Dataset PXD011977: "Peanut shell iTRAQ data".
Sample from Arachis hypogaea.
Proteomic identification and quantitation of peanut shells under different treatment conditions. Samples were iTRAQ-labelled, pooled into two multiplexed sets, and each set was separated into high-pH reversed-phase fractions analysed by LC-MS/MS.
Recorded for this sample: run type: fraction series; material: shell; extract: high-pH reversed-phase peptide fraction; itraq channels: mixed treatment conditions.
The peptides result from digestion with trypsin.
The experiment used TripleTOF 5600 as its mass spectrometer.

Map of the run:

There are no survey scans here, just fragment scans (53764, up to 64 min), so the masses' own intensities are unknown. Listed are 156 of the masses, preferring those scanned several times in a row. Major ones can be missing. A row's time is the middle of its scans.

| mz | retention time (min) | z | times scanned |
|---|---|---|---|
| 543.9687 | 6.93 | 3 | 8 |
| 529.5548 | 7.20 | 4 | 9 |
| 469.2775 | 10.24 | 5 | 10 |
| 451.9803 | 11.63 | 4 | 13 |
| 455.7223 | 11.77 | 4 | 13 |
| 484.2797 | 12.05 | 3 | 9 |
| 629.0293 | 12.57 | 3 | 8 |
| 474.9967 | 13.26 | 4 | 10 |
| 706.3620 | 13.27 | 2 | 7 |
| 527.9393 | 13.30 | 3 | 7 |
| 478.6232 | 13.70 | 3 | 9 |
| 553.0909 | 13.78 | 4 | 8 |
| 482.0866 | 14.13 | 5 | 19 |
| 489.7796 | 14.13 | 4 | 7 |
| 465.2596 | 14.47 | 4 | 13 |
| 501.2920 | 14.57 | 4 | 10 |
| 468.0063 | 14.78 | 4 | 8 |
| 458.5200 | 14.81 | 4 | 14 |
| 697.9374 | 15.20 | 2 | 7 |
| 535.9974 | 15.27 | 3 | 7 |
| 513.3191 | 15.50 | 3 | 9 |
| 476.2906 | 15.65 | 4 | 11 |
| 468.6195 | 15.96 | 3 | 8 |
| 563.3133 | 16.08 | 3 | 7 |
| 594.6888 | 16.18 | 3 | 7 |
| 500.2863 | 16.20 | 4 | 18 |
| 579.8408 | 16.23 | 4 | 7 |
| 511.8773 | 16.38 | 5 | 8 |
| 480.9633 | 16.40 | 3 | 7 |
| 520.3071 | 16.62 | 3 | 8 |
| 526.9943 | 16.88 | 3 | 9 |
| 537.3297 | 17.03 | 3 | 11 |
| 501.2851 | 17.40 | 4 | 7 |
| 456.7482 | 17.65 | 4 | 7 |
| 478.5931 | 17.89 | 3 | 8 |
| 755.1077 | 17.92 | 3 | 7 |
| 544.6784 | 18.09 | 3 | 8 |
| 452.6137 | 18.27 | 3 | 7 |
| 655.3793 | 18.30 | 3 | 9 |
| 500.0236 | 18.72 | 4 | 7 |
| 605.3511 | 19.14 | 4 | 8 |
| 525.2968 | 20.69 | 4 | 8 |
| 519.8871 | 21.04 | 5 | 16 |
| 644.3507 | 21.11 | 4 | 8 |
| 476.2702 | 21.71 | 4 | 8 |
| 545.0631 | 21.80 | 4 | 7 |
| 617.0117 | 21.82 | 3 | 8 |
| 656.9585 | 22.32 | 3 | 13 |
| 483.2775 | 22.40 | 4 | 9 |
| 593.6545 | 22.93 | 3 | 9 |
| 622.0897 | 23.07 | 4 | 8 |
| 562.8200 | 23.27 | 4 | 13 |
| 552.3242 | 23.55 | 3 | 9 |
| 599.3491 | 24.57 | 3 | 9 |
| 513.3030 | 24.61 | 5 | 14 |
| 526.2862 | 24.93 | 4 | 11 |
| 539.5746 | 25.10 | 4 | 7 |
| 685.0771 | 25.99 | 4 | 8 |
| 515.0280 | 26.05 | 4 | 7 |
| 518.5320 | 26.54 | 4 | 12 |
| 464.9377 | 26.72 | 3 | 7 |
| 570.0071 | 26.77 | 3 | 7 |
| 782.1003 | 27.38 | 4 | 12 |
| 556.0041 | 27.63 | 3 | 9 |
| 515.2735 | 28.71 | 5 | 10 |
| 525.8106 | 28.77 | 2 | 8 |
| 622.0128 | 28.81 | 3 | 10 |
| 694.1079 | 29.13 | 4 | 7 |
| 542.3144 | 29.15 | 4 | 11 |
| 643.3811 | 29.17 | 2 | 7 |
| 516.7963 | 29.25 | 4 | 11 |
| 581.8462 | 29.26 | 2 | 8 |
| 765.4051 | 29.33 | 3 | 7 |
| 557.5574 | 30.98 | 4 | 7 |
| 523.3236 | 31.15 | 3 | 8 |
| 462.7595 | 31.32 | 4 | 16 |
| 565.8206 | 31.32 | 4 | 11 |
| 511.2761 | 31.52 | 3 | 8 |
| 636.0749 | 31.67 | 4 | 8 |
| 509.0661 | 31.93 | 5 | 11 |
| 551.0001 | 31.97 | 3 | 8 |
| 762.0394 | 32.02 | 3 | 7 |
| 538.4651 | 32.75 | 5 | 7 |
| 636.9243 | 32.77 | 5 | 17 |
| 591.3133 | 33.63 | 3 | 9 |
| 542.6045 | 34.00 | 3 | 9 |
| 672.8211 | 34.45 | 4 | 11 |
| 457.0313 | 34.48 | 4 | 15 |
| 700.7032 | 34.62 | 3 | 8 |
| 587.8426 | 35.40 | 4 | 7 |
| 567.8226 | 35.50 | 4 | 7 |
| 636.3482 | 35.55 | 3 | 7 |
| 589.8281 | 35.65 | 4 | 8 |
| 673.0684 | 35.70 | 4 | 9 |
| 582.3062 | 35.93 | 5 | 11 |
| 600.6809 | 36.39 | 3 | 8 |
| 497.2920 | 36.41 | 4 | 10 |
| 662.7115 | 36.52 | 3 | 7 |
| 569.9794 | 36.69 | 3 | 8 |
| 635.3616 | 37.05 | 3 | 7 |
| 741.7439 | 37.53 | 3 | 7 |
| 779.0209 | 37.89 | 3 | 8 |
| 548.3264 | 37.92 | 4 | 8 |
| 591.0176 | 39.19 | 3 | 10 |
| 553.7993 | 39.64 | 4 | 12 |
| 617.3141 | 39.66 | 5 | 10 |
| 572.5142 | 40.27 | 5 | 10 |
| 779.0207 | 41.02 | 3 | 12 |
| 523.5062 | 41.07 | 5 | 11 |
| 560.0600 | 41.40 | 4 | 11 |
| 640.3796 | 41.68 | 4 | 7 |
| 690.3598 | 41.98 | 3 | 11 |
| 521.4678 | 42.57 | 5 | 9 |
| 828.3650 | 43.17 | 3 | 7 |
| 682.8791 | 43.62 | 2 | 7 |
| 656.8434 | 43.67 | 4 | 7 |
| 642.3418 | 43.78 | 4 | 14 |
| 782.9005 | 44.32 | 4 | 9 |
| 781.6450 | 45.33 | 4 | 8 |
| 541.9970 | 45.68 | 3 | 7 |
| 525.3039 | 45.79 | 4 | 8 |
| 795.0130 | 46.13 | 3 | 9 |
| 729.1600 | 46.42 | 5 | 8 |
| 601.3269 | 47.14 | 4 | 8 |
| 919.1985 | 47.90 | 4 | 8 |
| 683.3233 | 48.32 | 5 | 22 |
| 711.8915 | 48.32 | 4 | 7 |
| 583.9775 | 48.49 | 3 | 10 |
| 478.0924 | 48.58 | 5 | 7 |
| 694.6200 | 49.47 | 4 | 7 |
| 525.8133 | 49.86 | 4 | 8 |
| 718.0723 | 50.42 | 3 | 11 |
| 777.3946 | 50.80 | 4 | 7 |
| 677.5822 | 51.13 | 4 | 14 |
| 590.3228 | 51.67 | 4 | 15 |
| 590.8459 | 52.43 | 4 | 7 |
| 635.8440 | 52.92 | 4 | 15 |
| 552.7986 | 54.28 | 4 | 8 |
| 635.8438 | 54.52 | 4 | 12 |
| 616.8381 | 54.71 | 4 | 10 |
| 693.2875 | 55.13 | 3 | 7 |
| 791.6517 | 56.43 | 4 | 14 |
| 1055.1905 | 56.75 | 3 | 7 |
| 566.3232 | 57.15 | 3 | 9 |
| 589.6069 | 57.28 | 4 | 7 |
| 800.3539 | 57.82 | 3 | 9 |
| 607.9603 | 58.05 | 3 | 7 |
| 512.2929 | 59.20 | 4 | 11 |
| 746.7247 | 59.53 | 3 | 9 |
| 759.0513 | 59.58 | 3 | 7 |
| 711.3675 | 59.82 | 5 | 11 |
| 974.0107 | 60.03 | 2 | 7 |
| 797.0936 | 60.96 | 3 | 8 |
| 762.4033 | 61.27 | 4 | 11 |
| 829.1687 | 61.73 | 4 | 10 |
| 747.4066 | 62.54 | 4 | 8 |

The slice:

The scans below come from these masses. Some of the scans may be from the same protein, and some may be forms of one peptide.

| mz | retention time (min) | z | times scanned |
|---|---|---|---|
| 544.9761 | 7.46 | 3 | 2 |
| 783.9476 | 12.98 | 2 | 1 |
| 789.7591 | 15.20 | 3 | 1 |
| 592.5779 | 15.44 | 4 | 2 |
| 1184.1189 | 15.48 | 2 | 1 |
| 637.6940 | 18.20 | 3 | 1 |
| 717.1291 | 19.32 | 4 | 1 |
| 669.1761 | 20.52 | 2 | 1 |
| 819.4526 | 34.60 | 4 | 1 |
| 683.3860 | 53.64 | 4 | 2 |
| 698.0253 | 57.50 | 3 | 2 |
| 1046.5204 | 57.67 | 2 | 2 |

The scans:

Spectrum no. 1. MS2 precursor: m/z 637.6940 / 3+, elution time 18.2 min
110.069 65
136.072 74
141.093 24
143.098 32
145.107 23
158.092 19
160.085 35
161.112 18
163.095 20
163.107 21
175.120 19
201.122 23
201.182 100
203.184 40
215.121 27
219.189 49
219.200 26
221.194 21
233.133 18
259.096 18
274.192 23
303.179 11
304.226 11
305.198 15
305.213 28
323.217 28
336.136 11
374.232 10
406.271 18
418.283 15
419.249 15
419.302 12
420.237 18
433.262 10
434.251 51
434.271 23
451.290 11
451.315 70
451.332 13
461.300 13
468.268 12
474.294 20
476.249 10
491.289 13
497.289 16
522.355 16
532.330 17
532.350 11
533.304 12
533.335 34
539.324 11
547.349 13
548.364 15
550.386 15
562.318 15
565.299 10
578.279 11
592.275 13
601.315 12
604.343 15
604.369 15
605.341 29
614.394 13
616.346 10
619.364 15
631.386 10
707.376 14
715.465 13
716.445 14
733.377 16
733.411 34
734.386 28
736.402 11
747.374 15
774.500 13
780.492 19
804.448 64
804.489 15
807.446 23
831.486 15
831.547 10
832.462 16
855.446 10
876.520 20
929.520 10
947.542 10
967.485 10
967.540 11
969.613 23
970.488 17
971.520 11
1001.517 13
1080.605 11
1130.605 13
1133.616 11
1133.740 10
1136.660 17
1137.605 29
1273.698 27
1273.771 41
Assignment: [+304.2054]-EVAEAYLGHSVK[+304.2054]
Reliability: 0.99
Annotation:
451.315	y1
550.386	y2
831.486	y5
434.251	b1
604.369	b3
733.411	b4
804.448	b5
967.485	b6
1080.605	b7
1137.605	b8
110.069	immonium H
305.213	tag ion

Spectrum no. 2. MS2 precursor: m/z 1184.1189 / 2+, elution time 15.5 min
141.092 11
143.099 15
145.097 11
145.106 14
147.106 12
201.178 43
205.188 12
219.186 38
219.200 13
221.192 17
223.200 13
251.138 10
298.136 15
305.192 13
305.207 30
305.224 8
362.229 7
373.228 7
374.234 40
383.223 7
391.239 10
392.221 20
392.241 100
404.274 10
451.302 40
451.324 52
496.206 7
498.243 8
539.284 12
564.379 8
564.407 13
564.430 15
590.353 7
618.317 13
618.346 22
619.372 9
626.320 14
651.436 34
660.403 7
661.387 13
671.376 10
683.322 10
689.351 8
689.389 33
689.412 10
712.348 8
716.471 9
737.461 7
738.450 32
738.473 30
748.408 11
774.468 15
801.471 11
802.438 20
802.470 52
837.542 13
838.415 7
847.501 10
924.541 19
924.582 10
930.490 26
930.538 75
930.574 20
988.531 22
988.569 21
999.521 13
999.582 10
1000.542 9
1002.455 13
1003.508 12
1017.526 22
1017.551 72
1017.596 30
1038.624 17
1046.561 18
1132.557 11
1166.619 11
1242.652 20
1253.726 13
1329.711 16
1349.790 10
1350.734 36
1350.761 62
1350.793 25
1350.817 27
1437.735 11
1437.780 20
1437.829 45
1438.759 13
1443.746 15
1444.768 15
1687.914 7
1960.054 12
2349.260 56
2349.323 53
Assignment: [+304.2054]-SPEALQSPQSNSVSSLK[+304.2054]
Reliability: 0.99
Annotation:
451.324	y1
564.407	y2
651.436	y3
738.473	y4
837.542	y5
924.582	y6
1038.624	y7
1253.726	y9
1350.761	y10
1437.780	y11
988.531	y16²⁺
392.241	b1
618.346	b3
689.389	b4
802.470	b5
930.538	b6
1017.551	b7
1242.652	b9
1329.711	b10
1443.746	b11
671.376	b4-H2O
1000.542	b7-NH3
590.353	a3
661.387	a4
774.468	a5
539.284	internal PEALQ
626.320	internal PEALQS

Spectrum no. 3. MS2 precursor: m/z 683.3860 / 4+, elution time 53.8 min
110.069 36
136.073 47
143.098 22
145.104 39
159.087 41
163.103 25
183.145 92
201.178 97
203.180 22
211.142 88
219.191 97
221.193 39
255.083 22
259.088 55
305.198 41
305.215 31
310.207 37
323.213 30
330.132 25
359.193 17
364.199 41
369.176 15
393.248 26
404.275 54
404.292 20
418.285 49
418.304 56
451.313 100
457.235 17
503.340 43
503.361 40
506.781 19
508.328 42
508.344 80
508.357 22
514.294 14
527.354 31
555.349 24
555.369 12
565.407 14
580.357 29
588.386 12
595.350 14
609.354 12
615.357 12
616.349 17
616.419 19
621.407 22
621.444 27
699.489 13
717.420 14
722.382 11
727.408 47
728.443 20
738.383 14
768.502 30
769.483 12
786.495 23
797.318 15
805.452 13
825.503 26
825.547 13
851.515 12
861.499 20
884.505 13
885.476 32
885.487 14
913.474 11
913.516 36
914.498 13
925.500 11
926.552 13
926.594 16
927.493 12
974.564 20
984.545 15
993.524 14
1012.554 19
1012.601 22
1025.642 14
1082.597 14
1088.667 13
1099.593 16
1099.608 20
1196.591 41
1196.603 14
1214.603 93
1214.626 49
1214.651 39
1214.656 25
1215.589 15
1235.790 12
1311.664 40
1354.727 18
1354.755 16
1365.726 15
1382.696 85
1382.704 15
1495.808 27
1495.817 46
Assignment: [+304.2054]-LHGDWVSDPAIPIVTGFLGK[+304.2054]
Reliability: 0.99
Annotation:
451.313	y1
508.344	y2
768.502	y4
825.503	y5
926.552	y6
1025.642	y7
1235.790	y9
418.304	b1
555.349	b2
727.408	b4
364.199	b4²⁺
913.474	b5
1012.554	b6
506.781	b6²⁺
1099.593	b7
1214.603	b8
1311.664	b9
1382.704	b10
1495.808	b11
1196.603	b8-H2O
527.354	a2
885.487	a5
110.069	immonium H
305.215	tag ion

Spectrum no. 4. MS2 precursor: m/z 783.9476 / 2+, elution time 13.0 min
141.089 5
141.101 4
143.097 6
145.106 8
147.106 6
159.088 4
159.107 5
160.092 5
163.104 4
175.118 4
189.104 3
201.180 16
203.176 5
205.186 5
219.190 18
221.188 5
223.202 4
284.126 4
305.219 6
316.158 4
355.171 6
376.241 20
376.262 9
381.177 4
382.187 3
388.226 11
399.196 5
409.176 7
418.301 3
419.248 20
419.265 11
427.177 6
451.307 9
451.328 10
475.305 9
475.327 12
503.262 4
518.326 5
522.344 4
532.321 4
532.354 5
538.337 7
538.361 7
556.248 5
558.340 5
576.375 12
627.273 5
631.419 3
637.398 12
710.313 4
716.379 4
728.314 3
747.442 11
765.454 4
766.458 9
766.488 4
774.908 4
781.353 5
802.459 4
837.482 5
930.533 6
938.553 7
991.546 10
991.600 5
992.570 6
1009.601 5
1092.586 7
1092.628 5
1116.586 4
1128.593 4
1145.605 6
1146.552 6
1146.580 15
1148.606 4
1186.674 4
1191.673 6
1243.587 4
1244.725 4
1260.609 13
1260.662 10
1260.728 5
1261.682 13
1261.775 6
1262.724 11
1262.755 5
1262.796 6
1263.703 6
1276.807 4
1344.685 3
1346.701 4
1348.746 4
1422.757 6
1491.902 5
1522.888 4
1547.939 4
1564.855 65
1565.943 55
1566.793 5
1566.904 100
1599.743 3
Assignment: [+304.2054]-AVTPEQWK[+304.2054]
Reliability: 0.90
Annotation:
637.398	y2
765.454	y3
991.546	y5
1092.586	y6
1191.673	y7
475.327	b2
576.375	b3
802.459	b5
930.533	b6
1116.586	b7
747.442	y3-H2O
1566.904	precursor

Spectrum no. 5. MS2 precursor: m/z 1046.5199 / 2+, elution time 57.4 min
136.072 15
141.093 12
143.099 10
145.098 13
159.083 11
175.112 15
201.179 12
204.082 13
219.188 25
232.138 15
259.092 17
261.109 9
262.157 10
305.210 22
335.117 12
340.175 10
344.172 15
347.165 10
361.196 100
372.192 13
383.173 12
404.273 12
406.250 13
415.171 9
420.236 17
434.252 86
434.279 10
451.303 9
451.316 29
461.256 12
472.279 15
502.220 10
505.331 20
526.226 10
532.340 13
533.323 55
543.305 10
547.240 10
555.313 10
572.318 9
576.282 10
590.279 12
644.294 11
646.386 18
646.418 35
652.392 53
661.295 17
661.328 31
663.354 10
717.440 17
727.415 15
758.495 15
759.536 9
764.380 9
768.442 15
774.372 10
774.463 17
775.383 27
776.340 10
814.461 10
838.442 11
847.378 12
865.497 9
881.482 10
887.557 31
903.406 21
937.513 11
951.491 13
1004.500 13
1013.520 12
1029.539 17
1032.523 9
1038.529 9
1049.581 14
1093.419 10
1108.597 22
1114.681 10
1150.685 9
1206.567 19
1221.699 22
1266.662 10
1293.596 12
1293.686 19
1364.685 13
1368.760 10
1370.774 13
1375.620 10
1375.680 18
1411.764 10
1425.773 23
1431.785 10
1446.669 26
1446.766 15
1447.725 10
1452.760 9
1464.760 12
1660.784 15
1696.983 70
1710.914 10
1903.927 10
Assignment: [+304.2054]-EVLAGLLNMADNADWR
Reliability: 0.99
Annotation:
361.196	y2
661.295	y5
776.340	y6
847.378	y7
1375.620	y12
1446.669	y13
434.252	b1
533.323	b2
646.418	b3
717.440	b4
774.463	b5
887.557	b6
1114.681	b8
1431.785	b11
344.172	y2-NH3
505.331	a2
305.210	tag ion
Probable co-eluting peptide: [+304.2054]-SLFPPDFLFGVGTSAYQVEGAADIDGR [z=3] - y2 232.138, y3 347.165, b3 652.392, y8 774.372, b7 1108.597, y12 1293.596, b10 1425.773

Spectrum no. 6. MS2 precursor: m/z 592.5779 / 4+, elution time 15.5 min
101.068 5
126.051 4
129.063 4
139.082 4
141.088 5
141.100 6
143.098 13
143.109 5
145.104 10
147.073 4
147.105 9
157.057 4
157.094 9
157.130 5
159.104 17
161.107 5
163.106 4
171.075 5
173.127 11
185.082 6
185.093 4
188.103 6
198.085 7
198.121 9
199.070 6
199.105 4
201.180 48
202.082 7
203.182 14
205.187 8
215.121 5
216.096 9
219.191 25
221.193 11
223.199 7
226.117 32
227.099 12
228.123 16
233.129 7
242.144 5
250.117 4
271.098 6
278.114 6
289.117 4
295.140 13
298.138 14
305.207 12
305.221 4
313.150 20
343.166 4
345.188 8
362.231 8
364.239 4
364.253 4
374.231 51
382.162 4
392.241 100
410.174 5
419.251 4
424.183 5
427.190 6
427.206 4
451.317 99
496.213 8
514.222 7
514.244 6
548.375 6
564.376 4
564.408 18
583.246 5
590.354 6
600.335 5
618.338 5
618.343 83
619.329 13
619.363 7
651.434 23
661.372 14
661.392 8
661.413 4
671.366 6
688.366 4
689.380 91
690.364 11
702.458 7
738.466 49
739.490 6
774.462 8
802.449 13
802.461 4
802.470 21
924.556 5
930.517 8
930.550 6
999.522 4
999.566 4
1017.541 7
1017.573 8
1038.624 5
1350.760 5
The same neutral mass as scan 2, at another charge and at about the same time. Recurring here: scan 2's b6, b7, y1, y2, y3, y4, y7 and y10.
Assignment: [+304.2054]-SPEALQSPQSNSVSSLK[+304.2054]
Reliability: 0.99
Annotation:
451.317	y1
564.408	y2
651.434	y3
738.466	y4
924.556	y6
1038.624	y7
1350.760	y10
392.241	b1
618.338	b3
689.380	b4
802.461	b5
930.517	b6
1017.541	b7
618.343	y9-H2O²⁺
600.335	b3-H2O
671.366	b4-H2O
999.522	b7-H2O
364.253	a1
590.354	a3
774.462	a5
185.093	internal SP
188.103	internal QS-CO
202.082	internal SN
216.096	internal QS
226.117	internal PQ
295.140	internal QSP-H2O
298.138	internal PEA
313.150	internal QSP
427.190	internal PQSN
514.222	internal PQSNS

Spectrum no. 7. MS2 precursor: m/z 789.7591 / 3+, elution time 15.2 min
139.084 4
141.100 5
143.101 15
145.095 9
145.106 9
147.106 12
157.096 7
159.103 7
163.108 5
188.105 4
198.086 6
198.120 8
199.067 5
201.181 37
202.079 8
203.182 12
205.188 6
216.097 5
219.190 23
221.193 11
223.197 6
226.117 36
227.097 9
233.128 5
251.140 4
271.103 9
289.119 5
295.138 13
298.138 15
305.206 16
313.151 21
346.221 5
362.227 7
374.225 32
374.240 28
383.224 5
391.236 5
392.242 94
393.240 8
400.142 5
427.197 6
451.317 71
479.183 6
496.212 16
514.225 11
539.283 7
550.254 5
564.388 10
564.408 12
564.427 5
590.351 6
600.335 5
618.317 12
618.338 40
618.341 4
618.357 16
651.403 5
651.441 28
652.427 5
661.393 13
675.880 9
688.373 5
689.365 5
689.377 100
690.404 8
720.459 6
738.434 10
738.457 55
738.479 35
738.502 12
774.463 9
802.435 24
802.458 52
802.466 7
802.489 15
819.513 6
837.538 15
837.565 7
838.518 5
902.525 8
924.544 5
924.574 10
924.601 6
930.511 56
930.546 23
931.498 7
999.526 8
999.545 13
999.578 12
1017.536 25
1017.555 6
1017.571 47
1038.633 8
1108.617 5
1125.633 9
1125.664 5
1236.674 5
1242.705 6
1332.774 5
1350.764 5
The same neutral mass as scan 6, at another charge and at about the same time. Recurring here: scan 6's b6, b7, y1, y2, y3, y4, y6 and y10.
Assignment: [+304.2054]-SPEALQSPQSNSVSSLK[+304.2054]
Reliability: 0.99
Annotation:
451.317	y1
564.408	y2
651.441	y3
738.457	y4
837.538	y5
924.574	y6
1125.633	y8
1350.764	y10
675.880	y10²⁺
392.242	b1
618.341	b3
689.377	b4
802.458	b5
930.511	b6
1017.555	b7
720.459	y4-H2O
819.513	y5-H2O
1108.617	y8-NH3
1236.674	y9-NH3
931.498	y15-NH3²⁺
600.335	b3-H2O
999.545	b7-H2O
590.351	a3
774.463	a5
902.525	a6
295.138	internal QSP-H2O
298.138	internal PEA
313.151	internal QSP
514.225	internal PQSNS
539.283	internal PEALQ

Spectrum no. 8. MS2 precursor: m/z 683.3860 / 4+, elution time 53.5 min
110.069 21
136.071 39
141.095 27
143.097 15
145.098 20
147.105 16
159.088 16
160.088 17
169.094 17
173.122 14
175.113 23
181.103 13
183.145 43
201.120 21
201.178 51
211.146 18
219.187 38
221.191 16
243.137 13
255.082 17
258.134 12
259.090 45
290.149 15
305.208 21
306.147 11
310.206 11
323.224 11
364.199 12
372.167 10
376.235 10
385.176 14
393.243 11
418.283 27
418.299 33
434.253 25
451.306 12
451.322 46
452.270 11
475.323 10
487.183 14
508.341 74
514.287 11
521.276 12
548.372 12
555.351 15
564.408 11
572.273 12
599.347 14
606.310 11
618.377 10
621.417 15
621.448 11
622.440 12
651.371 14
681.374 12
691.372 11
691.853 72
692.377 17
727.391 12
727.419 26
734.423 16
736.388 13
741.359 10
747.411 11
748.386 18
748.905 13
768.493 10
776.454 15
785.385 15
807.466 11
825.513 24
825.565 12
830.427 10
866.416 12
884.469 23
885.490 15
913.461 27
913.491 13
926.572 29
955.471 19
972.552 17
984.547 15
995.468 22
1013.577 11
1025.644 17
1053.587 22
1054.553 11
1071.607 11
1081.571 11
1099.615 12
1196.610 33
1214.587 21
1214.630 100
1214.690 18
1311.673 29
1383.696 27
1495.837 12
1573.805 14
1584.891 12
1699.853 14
Same precursor as scan 3 and at about the same time. The peaks in common include that scan's b8, b9, y1, y2, y4, y5, y6 and y7.
Assignment: [+304.2054]-LHGDWVSDPAIPIVTGFLGK[+304.2054]
Reliability: 0.99
Annotation:
451.322	y1
508.341	y2
621.417	y3
768.493	y4
825.513	y5
926.572	y6
1025.644	y7
618.377	y9²⁺
418.299	b1
555.351	b2
727.391	b4
364.199	b4²⁺
913.491	b5
1214.630	b8
1311.673	b9
691.853	b10²⁺
748.386	b11²⁺
376.235	y4-NH3²⁺
807.466	y13-H2O²⁺
1081.571	b7-H2O
1196.610	b8-H2O
885.490	a5
306.147	internal TGF
110.069	immonium H

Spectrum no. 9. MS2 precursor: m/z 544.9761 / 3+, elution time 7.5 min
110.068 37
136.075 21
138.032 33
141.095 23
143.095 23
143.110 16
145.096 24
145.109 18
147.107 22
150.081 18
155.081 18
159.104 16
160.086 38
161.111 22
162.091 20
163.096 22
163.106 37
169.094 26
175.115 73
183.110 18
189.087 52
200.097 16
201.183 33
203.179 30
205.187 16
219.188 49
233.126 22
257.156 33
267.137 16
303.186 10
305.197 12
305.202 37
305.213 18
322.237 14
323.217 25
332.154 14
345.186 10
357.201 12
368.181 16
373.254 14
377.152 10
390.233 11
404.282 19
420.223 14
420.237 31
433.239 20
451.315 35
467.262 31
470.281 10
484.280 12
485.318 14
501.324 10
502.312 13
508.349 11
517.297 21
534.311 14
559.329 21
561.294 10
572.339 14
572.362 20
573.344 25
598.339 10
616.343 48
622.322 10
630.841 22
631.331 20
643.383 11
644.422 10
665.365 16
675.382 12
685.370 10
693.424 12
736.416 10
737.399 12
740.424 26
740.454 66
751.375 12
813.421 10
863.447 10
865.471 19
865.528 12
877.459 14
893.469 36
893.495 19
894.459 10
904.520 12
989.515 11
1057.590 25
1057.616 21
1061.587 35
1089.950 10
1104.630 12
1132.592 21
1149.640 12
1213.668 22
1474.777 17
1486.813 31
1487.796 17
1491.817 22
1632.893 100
Assignment: [+304.2054]-DRGPYPAAQVVR
Reliability: 0.99
Annotation:
373.254	y3
572.362	y5
643.383	y6
740.454	y7
1057.590	y10
1213.668	y11
420.237	b1
893.469	b5
1061.587	b7
1132.592	b8
630.841	b9²⁺
257.156	y2-NH3
484.280	y4-NH3
616.343	b3-NH3
357.201	b4-NH3²⁺
622.322	b9-NH3²⁺
467.262	internal PAAQV
136.075	immonium Y
305.213	tag ion

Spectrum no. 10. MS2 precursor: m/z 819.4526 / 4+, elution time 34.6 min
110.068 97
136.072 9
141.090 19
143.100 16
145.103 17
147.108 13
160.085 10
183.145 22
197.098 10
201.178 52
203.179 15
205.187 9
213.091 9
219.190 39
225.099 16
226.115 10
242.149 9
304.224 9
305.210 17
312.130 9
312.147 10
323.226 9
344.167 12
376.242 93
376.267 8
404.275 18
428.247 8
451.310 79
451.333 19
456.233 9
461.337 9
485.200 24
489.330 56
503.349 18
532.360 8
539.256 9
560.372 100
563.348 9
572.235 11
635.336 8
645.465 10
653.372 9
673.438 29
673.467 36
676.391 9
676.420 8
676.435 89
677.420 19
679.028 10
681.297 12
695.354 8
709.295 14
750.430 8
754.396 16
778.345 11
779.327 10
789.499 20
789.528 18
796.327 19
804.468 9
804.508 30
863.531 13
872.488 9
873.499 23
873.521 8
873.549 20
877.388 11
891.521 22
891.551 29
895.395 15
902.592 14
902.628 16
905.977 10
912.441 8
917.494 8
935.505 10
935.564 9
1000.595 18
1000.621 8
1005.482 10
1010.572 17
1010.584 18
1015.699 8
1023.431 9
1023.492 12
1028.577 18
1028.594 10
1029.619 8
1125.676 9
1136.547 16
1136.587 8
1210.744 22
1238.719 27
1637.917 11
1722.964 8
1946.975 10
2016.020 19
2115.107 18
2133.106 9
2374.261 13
Assignment: no confident match

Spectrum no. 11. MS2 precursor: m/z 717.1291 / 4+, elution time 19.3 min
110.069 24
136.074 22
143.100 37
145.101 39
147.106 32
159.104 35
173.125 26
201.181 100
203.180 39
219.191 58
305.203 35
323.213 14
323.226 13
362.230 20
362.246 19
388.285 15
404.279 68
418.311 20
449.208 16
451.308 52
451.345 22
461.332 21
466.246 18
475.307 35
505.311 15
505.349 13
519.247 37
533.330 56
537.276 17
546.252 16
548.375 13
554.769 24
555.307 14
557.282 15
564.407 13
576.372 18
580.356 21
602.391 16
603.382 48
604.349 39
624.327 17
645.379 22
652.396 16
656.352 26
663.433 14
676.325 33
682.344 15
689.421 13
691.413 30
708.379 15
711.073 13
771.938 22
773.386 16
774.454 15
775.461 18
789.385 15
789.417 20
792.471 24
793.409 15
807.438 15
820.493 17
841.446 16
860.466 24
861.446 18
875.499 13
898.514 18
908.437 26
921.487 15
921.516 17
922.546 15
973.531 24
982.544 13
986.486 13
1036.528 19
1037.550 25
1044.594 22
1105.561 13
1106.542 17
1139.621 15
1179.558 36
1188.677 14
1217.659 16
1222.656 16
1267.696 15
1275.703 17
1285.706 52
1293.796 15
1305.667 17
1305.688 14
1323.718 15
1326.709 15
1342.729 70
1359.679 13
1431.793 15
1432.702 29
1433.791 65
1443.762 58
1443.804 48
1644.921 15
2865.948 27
Assignment: [+304.2054]-VTWTEN[+0.9840]SVTVTGPPRDPSGQK[+304.2054]
Reliability: 0.98
Annotation:
820.493	y5
1188.677	y8
1285.706	y9
1342.729	y10
1443.804	y11
771.938	y12²⁺
1037.550	y17²⁺
404.279	b1
691.413	b3
792.471	b4
921.487	b5
1036.528	b6
1222.656	b8
1267.696	y9-H2O
774.454	b4-H2O
1105.561	b7-H2O
1106.542	b7-NH3
1305.667	b9-H2O

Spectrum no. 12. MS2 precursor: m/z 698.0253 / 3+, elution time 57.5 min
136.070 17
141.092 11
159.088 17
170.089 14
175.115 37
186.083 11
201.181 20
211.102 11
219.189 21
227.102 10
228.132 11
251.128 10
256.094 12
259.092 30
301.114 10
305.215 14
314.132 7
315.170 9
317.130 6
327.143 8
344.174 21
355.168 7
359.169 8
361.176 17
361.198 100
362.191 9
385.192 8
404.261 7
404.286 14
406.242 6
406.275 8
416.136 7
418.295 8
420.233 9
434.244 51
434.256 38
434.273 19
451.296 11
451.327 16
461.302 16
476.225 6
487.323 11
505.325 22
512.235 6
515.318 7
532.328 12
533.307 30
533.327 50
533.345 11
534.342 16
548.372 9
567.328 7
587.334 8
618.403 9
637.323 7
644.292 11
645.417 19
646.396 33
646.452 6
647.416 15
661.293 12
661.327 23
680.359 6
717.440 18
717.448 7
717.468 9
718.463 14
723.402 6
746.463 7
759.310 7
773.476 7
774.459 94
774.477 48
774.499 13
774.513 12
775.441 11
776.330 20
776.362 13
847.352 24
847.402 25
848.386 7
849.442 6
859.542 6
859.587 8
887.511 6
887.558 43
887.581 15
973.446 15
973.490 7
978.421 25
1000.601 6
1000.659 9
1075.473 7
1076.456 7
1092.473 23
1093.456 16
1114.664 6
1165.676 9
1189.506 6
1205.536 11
The same neutral mass as scan 5, at another charge and at about the same time. The peaks in common include scan 5's b2, b4, b5, b6, b8, y2, y5 and y6.
Assignment: [+304.2054]-EVLAGLLNMADNADWR
Reliability: 0.99
Annotation:
361.198	y2
476.225	y3
661.293	y5
776.330	y6
978.421	y8
1092.473	y9
1205.536	y10
434.256	b1
533.327	b2
646.396	b3
717.448	b4
774.459	b5
887.558	b6
1114.664	b8
344.174	y2-NH3
759.310	y6-NH3
515.318	b2-H2O
505.325	a2
618.403	a3
301.114	internal ADN
317.130	internal NMA
305.215	tag ion

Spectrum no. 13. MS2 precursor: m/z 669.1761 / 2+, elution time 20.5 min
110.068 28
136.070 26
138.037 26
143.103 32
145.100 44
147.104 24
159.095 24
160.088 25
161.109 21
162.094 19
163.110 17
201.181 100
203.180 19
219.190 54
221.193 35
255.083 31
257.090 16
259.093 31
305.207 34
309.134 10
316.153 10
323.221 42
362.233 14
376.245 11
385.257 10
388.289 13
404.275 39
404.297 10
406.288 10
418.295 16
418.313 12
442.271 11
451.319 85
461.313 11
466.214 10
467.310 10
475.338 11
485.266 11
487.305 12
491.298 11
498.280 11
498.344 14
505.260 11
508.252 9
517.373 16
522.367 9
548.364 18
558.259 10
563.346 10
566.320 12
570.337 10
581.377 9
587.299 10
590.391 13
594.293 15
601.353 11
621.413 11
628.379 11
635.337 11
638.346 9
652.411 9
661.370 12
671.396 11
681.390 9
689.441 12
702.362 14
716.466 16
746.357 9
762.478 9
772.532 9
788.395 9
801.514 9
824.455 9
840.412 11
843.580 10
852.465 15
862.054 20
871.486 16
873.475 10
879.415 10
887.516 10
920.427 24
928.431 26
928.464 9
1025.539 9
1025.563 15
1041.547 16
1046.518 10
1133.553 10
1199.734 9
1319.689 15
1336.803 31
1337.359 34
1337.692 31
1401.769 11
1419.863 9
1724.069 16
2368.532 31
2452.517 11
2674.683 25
Assignment: none found

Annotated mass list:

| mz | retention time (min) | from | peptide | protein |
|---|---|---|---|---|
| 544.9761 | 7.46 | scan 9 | [+304.2054]-DRGPYPAAQVVR | Stem-specific protein (A0A444XX06) |
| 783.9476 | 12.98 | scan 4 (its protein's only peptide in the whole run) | [+304.2054]-AVTPEQWK[+304.2054] | BolA-like protein (A0A445DF29) (rests on one peptide) |
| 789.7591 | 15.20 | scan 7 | [+304.2054]-SPEALQSPQSNSVSSLK[+304.2054] | Stem-specific protein (A0A444XX06) |
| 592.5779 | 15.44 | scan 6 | [+304.2054]-SPEALQSPQSNSVSSLK[+304.2054] | Stem-specific protein (A0A444XX06) |
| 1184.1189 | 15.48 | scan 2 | [+304.2054]-SPEALQSPQSNSVSSLK[+304.2054] | Stem-specific protein (A0A444XX06) |
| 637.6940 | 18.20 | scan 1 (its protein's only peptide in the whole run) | [+304.2054]-EVAEAYLGHSVK[+304.2054] | RNase H type-1 domain-containing protein (A0A444WX62) (rests on one peptide) |
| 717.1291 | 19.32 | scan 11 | [+304.2054]-VTWTEN[+0.9840]SVTVTGPPRDPSGQK[+304.2054] | 3-phosphoshikimate 1-carboxyvinyltransferase (A0A445E6M8) |
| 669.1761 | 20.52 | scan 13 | unlabelled | - |
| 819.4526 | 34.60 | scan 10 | unlabelled | - |
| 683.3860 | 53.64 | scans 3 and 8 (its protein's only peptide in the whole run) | [+304.2054]-LHGDWVSDPAIPIVTGFLGK[+304.2054] | aspartate kinase (A0A445CTJ3) (rests on one peptide) |
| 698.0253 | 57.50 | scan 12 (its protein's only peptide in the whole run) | [+304.2054]-EVLAGLLNMADNADWR | C3H1-type domain-containing protein (A0A445ENX2) (rests on one peptide) |
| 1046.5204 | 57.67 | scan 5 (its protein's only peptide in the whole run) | [+304.2054]-EVLAGLLNMADNADWR | C3H1-type domain-containing protein (A0A445ENX2) (rests on one peptide) |

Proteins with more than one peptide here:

- Scans 2, 6, 7 and 9: 2 peptides of Stem-specific protein (Ahy_B09g100169, A0A444XX06). These scans cover residues 12-28 and 114-125 of its 249 residues.